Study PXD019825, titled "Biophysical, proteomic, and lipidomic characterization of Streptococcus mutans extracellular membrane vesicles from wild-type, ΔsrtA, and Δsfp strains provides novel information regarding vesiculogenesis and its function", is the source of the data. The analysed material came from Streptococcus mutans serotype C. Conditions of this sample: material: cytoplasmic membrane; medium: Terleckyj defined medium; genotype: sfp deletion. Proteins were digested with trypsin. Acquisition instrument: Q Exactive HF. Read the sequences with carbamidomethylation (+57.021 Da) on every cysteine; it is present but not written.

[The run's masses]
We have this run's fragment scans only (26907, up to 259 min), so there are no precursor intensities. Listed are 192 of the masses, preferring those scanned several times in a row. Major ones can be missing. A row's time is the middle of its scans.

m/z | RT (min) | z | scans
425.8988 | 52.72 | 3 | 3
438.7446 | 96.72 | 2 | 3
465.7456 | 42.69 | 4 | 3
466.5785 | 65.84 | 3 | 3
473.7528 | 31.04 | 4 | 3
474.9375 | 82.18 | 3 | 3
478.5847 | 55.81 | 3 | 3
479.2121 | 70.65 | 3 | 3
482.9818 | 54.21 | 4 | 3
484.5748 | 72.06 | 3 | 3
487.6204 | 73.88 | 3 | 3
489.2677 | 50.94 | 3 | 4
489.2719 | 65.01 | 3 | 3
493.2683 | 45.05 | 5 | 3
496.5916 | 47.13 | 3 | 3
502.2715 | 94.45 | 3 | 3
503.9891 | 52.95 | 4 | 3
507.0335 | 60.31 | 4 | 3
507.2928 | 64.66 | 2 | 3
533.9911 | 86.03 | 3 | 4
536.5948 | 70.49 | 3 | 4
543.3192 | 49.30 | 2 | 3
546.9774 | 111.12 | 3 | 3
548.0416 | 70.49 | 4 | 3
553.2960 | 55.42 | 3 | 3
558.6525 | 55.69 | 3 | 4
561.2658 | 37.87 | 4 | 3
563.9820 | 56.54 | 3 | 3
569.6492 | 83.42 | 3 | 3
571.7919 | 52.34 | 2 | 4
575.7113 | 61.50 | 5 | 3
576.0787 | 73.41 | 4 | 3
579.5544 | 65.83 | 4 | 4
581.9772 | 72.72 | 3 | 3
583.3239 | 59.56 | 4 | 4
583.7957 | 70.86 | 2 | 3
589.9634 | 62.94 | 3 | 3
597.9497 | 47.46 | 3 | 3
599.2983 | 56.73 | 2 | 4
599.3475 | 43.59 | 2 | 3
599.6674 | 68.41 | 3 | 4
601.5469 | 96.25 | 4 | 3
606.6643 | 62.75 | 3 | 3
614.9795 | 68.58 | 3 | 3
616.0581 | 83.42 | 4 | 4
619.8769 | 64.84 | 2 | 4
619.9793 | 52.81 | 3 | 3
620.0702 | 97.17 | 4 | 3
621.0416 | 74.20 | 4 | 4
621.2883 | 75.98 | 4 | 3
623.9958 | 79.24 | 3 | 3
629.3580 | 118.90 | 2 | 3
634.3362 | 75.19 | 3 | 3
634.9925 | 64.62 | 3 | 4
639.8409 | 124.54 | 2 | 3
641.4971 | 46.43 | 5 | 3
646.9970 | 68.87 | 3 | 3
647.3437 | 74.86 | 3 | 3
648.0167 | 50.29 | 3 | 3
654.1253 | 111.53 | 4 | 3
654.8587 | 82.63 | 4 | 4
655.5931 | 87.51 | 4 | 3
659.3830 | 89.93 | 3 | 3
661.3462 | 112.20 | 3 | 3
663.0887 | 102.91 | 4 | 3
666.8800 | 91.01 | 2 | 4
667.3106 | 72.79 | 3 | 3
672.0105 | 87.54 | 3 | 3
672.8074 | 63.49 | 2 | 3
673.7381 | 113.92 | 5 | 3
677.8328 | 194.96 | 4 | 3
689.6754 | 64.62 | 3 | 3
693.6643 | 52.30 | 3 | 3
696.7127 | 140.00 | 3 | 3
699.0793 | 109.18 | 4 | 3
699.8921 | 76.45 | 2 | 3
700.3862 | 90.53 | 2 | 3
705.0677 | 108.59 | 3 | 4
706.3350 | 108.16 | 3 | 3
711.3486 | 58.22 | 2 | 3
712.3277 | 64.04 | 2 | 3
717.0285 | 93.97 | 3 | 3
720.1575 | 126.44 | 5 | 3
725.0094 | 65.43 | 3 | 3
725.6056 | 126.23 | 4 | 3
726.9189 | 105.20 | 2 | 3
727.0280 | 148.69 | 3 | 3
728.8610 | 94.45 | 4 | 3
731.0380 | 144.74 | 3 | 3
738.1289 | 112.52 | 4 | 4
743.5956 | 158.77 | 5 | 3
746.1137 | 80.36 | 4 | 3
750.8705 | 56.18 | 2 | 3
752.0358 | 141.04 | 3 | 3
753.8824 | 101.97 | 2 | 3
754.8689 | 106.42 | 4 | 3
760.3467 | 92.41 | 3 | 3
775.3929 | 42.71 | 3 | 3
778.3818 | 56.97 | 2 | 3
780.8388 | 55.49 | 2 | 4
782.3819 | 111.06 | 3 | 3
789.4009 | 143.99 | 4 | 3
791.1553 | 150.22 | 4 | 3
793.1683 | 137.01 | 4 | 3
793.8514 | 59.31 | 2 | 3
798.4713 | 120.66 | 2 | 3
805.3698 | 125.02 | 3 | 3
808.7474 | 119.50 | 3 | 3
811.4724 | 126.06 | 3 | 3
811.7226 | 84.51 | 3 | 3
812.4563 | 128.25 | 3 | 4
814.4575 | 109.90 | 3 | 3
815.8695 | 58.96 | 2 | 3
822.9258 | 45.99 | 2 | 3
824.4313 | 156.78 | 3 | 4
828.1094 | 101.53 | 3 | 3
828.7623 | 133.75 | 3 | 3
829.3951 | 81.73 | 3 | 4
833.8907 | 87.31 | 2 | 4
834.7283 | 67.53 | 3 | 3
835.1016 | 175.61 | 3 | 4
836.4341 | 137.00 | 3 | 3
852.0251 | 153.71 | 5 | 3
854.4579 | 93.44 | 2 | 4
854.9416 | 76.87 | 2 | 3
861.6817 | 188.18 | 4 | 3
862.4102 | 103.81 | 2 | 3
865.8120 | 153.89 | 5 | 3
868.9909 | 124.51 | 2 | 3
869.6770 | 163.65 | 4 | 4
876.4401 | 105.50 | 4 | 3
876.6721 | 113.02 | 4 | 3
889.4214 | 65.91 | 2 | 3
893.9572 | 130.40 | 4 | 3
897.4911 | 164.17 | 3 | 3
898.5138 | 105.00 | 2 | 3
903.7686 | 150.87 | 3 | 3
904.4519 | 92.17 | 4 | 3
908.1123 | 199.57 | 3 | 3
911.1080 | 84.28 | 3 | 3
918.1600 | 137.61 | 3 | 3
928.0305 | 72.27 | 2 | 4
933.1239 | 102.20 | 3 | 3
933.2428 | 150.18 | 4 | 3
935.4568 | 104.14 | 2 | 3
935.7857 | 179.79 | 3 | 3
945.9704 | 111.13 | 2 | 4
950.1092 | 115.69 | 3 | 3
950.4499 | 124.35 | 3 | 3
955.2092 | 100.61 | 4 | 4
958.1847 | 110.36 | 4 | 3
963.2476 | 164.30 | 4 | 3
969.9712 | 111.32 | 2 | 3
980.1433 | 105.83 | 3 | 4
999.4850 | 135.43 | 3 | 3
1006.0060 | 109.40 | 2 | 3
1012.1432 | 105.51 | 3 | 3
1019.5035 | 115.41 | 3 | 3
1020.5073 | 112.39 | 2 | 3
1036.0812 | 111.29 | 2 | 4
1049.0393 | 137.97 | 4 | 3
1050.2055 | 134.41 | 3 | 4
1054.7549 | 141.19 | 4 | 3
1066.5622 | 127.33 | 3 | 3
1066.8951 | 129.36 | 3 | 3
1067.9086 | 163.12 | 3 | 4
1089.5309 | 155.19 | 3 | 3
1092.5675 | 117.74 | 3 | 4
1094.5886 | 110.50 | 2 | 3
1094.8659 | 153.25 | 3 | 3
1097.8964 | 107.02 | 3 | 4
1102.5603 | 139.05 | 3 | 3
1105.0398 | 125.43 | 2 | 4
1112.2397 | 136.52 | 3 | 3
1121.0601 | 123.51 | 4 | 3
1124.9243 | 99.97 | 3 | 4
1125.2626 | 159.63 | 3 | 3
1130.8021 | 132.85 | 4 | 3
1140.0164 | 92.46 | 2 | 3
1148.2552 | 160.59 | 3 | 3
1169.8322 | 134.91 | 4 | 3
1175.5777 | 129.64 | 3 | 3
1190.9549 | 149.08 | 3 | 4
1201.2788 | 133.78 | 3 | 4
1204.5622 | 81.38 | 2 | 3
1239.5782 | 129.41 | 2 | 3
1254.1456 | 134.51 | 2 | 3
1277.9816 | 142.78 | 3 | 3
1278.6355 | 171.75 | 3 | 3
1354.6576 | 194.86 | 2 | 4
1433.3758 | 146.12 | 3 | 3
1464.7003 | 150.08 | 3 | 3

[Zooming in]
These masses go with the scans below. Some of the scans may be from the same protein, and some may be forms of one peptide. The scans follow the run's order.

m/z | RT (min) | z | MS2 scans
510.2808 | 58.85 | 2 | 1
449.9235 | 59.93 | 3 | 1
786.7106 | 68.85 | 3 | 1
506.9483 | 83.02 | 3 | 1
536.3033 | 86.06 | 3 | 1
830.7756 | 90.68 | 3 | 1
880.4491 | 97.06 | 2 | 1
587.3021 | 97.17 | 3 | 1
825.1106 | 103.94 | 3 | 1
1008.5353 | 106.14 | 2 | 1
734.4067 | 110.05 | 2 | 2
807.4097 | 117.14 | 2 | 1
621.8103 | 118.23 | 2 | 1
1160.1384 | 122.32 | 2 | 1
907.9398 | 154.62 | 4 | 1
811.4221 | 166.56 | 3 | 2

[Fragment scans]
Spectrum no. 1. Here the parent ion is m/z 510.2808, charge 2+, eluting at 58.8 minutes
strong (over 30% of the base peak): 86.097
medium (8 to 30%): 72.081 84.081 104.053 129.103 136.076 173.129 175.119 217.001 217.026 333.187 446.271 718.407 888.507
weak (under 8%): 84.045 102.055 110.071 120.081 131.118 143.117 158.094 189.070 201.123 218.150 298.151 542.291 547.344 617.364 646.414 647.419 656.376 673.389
Assigned peaks:
y1 +R 175.119
y5 617.364
y6 +T 718.407
y8 +GL 888.507
b2 +MG 189.070
y1-NH3 158.094
immonium E-H2O 84.045
immonium L/I 86.097
immonium E 102.055
immonium M 104.053
Plausible peptides: {"MGLTSEILR": "firm"}
Protein: UDP-N-acetylglucosamine 1-carboxyvinyltransferase 1 (murA1, Q8DT57)

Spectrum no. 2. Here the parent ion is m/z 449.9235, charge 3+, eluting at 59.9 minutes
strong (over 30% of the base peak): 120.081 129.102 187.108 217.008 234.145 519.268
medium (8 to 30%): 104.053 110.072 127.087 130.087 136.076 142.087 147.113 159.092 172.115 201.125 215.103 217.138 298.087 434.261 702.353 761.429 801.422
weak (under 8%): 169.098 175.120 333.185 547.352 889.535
Assigned peaks:
y1 +K 147.113
y2 +S 234.145
y4 +TV 434.261
y5 +I 547.352
y8 +KDV 889.535
b2 +DV 215.103
b6 702.353
b7 +V 801.422
y1-H2O 129.102
y1-NH3 130.087
a2 187.108
TV internal 201.125
immonium M 104.053
Plausible peptides: {"DVMIKDVITVSK": "firm"}
Protein: CBS domain-containing protein (IGS65_000445, A0AAX1K3D0)

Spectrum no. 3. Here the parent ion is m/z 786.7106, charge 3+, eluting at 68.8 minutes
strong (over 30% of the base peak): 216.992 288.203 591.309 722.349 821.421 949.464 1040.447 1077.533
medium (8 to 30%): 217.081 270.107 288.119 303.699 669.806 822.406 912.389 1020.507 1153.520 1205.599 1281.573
Assigned peaks:
y2 +LR 288.203
y5 +STD 591.309
y6 +M 722.349
y7 +V 821.421
y8 +Q 949.464
y9 +A 1020.507
y10 +G 1077.533
y11 +Q 1205.599
b2 +DT 217.081
b3 +A 288.119
b9 912.389
b10 +Q 1040.447
b11 +L 1153.520
b12 +Q 1281.573
b13 2+ +G 669.806
b3-H2O 270.107
Plausible peptides: {"DTAMIHGGEQLQGAQVMSTDLR": "firm"}
Protein: UDP-N-acetylglucosamine 1-carboxyvinyltransferase 1 (murA1, Q8DT57)

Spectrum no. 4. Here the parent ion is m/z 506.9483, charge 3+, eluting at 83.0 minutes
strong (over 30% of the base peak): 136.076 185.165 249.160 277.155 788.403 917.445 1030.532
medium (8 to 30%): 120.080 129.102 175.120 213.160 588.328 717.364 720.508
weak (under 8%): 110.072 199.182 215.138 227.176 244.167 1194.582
Assigned peaks:
y1 +R 175.120
y4 +HYL 588.328
y5 +E 717.364
y6 +A 788.403
y7 +E 917.445
y8 +L 1030.532
b2 +VL 213.160
a2 185.165
LL-CO internal 199.182
LL internal 227.176
LY-CO internal 249.160
LY internal 277.155
immonium H 110.072
immonium Y 136.076
Plausible peptides: {"VLLYLEAEHYLR": "firm"}
Protein: Glycosyltransferase (IGS65_000790, A0AAX1K2N6)

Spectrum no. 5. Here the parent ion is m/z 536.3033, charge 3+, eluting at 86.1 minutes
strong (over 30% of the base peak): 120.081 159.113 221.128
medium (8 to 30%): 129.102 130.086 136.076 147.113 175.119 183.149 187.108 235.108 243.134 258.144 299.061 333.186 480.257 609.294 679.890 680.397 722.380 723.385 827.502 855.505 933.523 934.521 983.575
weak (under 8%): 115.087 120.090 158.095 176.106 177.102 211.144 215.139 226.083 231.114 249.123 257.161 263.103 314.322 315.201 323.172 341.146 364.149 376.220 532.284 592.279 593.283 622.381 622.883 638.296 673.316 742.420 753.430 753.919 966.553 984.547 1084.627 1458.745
Assigned peaks:
y1 +K 147.113
y3 +TQ 376.220
y7 827.502
y10 2+ +FIR 622.381
y11 2+ +D 679.890
y12 2+ +F 753.430
b2 +TF 249.123
b3 +D 364.149
y1-H2O 129.102
y1-NH3 130.086
y2-H2O 257.161
y2-NH3 258.144
b2-H2O 231.114
b12-NH3 2+ 722.380
a2 221.128
immonium F 120.081
y10 2+ 13C 622.883
y11 2+ 13C 680.397
Plausible peptides: {"TFDFIRPLLQTQK": "firm"}
Protein: Adenosine deaminase (add, Q8DTN8)

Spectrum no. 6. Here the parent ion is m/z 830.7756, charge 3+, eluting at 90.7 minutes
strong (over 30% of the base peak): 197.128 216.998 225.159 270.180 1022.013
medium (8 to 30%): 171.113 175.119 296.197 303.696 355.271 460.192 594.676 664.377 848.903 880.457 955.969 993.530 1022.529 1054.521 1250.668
Assigned peaks:
y1 +R 175.119
y5 664.377
y7 +TD 880.457
y8 +I 993.530
y11 +SGI 1250.668
y15 2+ 848.903
y17 2+ +VD 955.969
b2 +IG 171.113
b3 +V 270.180
PV internal 197.128
PVV internal 296.197
Plausible peptides: {"IGVLPVVDGNQM(+15.99)SGIITDKDVFR with an M+1 precursor": "good"}
Protein: CBS domain-containing protein (IGS65_000445, A0AAX1K3D0)

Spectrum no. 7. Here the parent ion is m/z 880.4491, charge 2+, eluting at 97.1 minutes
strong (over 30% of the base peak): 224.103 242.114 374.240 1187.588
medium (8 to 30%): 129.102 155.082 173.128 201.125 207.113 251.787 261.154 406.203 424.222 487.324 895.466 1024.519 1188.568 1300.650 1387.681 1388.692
Assigned peaks:
y2 +NK 261.154
y3 +L 374.240
y4 +L 487.324
y7 +MNY 895.466
y8 +E 1024.519
y9 +Y 1187.588
y10 +I 1300.650
y11 +S 1387.681
y1-H2O 129.102
b2-H2O 155.082
b3-H2O 242.114
SL-CO internal 173.128
SL internal 201.125
y11 13C 1388.692
Plausible peptides: {"ATSLSIYEMNYLLNK": "firm"}
Protein: CBS domain-containing protein (IGS65_000445, A0AAX1K3D0)

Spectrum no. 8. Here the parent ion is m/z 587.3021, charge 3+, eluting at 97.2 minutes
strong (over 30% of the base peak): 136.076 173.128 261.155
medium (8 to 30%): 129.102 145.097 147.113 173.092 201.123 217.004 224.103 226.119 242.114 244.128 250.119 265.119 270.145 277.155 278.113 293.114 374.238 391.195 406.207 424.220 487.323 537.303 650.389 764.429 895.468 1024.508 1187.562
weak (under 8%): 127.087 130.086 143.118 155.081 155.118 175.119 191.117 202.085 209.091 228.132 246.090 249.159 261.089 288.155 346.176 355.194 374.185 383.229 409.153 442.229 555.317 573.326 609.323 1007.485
The same neutral mass as scan 7, at another charge and at about the same time. Shared peaks include that scan's y2, y3, y4, y7, y8 and y9.
Assigned peaks:
y1 +K 147.113
y2 +N 261.155
y3 +L 374.238
y4 +L 487.323
y5 +Y 650.389
y6 +N 764.429
y7 +M 895.468
y8 +E 1024.508
y9 +Y 1187.562
b2 +AT 173.092
b6 573.326
y1-H2O 129.102
y1-NH3 130.086
y2-NH3 244.128
y8-NH3 1007.485
b2-H2O 155.081
b3-H2O 242.114
b4-H2O 355.194
b5-H2O 442.229
b6-H2O 555.317
a2 145.097
SL-CO internal 173.128
SL internal 201.123
LN internal 228.132
MN internal 246.090
IY-CO internal 249.159
NY-CO internal 250.119
EM internal 261.089
YE-CO internal 265.119
SLS-H2O internal 270.145
IY internal 277.155
NY internal 278.113
SLS internal 288.155
YE internal 293.114
NYL internal 391.195
MNY internal 409.153
immonium Y 136.076
Plausible peptides: {"ATSLSIYEMNYLLNK": "firm"}
Protein: CBS domain-containing protein (IGS65_000445, A0AAX1K3D0)

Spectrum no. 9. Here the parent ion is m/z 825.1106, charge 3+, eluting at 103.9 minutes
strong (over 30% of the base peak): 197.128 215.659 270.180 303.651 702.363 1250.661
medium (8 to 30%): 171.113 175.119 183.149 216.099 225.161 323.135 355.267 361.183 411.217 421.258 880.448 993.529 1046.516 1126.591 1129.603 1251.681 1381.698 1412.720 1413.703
Assigned peaks:
y1 +R 175.119
y3 +VF 421.258
y7 880.448
y8 +I 993.529
y11 +SGI 1250.661
y12 +M 1381.698
b2 +IG 171.113
b3 +V 270.180
Plausible peptides: {"IGVLPVVDGNQMSGIITDKDVFR": "good"}
Protein: CBS domain-containing protein (IGS65_000445, A0AAX1K3D0)

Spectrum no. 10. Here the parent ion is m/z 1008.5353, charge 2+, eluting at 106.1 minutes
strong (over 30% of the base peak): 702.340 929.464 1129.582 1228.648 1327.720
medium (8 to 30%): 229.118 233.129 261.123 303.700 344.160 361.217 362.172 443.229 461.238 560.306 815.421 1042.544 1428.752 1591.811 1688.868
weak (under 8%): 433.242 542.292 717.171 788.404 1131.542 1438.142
Assigned peaks:
y3 +SVR 361.217
y6 +PED 702.340
y7 +L 815.421
y8 +N 929.464
y9 +I 1042.544
y10 +S 1129.582
y11 +V 1228.648
y12 +V 1327.720
y13 +T 1428.752
y14 +Y 1591.811
y15 +P 1688.868
b2 +ID 229.118
b7 788.404
PY-CO internal 233.129
PY internal 261.123
PYT-H2O internal 344.160
PYT internal 362.172
VPYT internal 461.238
PYTVV internal 560.306
Plausible peptides: {"IDVPYTVVSINLPEDSVR": "firm"}
Protein: Ferrous iron transport protein A (IGS65_005110, A0AAX1JZL0)

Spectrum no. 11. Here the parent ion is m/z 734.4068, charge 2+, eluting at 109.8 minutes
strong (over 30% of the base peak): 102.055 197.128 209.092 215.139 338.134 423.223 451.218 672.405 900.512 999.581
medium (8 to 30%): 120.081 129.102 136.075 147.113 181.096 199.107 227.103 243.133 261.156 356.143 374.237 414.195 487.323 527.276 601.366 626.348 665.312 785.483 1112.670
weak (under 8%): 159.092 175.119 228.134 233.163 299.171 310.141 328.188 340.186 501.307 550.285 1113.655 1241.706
Assigned peaks:
y1 +K 147.113
y2 +N 261.156
y3 +L 374.237
y4 +L 487.323
y5 +N 601.366
y6 +A 672.405
y7 +L 785.483
y8 +D 900.512
y9 +V 999.581
y10 +I 1112.670
y11 +E 1241.706
b2 +EP 227.103
b3 +E 356.143
y1-H2O 129.102
y6-NH3 2+ 328.188
b2-H2O 209.092
b3-H2O 338.134
b4-H2O 451.218
b5-H2O 550.285
b6-H2O 665.312
a1 102.055
a2 199.107
EI-CO internal 215.139
NL internal 228.134
EI internal 243.133
LAN internal 299.171
PEI internal 340.186
DLAN internal 414.195
Plausible peptides: {"EPEIVDLANLLNK": "firm"}
Protein: UDP-N-acetylglucosamine 1-carboxyvinyltransferase 1 (murA1, Q8DT57)

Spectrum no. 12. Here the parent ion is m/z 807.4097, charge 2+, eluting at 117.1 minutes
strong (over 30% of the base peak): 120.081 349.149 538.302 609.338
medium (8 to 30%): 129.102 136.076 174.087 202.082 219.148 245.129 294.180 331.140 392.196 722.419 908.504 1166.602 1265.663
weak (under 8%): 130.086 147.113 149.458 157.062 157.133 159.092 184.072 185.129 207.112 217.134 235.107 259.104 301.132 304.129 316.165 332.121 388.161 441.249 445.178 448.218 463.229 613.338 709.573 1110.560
Assigned peaks:
y1 +K 147.113
y2 +F 294.180
y3 +F 441.249
y4 +P 538.302
y5 +A 609.338
y6 +I 722.419
y7 +W 908.504
y10 +GSN 1166.602
y11 +V 1265.663
b2 +NS 202.082
b3 +F 349.149
b4 +V 448.218
y1-H2O 129.102
y1-NH3 130.086
b2-H2O 184.072
b3-H2O 331.140
b3-NH3 332.121
a2 174.087
IA-CO internal 157.133
IA internal 185.129
SF-CO internal 207.112
PF-CO internal 217.134
SF internal 235.107
PF internal 245.129
GSN internal 259.104
NW internal 301.132
APF internal 316.165
SNW internal 388.161
PFF internal 392.196
APFF internal 463.229
immonium F 120.081
immonium W 159.092
Plausible peptides: {"NSFVGSNWIAPFFK": "firm"}
Protein: Glycosyltransferase (IGS65_000790, A0AAX1K2N6)

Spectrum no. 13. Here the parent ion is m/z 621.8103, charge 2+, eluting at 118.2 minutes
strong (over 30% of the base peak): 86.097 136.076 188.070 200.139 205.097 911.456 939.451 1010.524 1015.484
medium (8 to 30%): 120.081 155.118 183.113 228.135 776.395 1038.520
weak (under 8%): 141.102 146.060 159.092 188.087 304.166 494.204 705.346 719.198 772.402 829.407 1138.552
Assigned peaks:
b6 705.346
immonium L/I 86.097
immonium Y 136.076
Plausible peptides: {"LEDAIYIM(+15.99)MK": "speculative", "LEDAIYIMM(+15.99)K": "speculative"}
Same sequence; the site is what is uncertain.
Protein: CBS domain-containing protein (IGS65_000445, A0AAX1K3D0), if the peptide is right

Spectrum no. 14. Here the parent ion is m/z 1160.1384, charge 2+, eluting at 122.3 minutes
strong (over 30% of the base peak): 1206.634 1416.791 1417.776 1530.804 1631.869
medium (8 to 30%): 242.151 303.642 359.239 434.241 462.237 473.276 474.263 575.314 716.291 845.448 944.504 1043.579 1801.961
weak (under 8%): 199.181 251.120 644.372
Assigned peaks:
y3 +LAR 359.239
y4 +D 474.263
y6 +GI 644.372
y8 +SN 845.448
y9 +V 944.504
y10 +V 1043.579
y11 +Y 1206.634
y13 +PI 1416.791
y14 +N 1530.804
y15 +T 1631.869
y17 +GI 1801.961
b6 575.314
a2 199.181
IAG internal 242.151
PIYV internal 473.276
Plausible peptides: {"LIAGYGITNPIYVVSNGIDLAR": "firm"}
Protein: Glycosyltransferase (IGS65_000790, A0AAX1K2N6)

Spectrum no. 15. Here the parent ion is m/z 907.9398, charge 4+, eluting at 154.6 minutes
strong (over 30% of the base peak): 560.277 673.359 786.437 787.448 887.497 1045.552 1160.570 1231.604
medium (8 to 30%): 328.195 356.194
Assigned peaks:
y5 560.277
y6 +I 673.359
y7 +I 786.437
y8 +T 887.497
y10 +GT 1045.552
y11 +D 1160.570
y12 +A 1231.604
b4 356.194
a4 328.195
Plausible peptides: {"GANIYMDFPSVGATQNLMMAATLADGTTIIENAAR": "tentative"}
Protein: UDP-N-acetylglucosamine 1-carboxyvinyltransferase 1 (murA1, Q8DT57), if the peptide is right

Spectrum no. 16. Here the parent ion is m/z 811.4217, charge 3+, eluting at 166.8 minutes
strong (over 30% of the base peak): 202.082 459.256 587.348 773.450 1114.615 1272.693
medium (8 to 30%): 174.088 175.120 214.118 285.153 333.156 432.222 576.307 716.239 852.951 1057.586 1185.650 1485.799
Assigned peaks: -
Plausible peptides: no reliable match

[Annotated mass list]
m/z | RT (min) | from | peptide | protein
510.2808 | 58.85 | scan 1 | MGLTSEILR | murA1
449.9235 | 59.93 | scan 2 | DVMIKDVITVSK | CBS domain-containing protein (A0AAX1K3D0)
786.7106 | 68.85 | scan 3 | DTAMIHGGEQLQGAQVMSTDLR | murA1
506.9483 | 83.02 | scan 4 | VLLYLEAEHYLR | Glycosyltransferase (A0AAX1K2N6)
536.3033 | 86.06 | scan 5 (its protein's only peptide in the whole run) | TFDFIRPLLQTQK | add (rests on one peptide)
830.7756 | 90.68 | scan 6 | IGVLPVVDGNQM(+15.99)SGIITDKDVFR with an M+1 precursor | CBS domain-containing protein (A0AAX1K3D0)
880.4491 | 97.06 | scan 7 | ATSLSIYEMNYLLNK | CBS domain-containing protein (A0AAX1K3D0)
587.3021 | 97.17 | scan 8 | ATSLSIYEMNYLLNK | CBS domain-containing protein (A0AAX1K3D0)
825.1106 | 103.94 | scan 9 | IGVLPVVDGNQMSGIITDKDVFR | CBS domain-containing protein (A0AAX1K3D0)
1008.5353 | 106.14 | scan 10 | IDVPYTVVSINLPEDSVR | Ferrous iron transport protein A (A0AAX1JZL0)
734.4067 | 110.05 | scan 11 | EPEIVDLANLLNK | murA1
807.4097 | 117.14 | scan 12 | NSFVGSNWIAPFFK | Glycosyltransferase (A0AAX1K2N6)
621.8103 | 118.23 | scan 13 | LEDAIYIM(+15.99)MK (only a guess) | CBS domain-containing protein (A0AAX1K3D0), if the peptide is right
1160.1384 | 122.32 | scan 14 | LIAGYGITNPIYVVSNGIDLAR | Glycosyltransferase (A0AAX1K2N6)
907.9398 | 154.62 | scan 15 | GANIYMDFPSVGATQNLMMAATLADGTTIIENAAR (uncertain) | murA1, if the peptide is right
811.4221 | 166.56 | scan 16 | not assigned | -

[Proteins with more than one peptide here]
- Scans 1, 3 and 11: 3 peptides of UDP-N-acetylglucosamine 1-carboxyvinyltransferase 1 (murA1, Q8DT57). These scans cover residues 192-204 and 345-375 of its 423 residues. Scan 15 may belong here too.
- Scans 2, 6, 7, 8 and 9: 3 peptides of CBS domain-containing protein (IGS65_000445, A0AAX1K3D0). These scans cover residues 60-74, 79-90 and 106-128 of its 219 residues. Scan 13 may belong here too.
- Scans 4, 12 and 14: 3 peptides of Glycosyltransferase (IGS65_000790, A0AAX1K2N6). These scans cover residues 3-14, 83-96 and 119-140 of its 332 residues.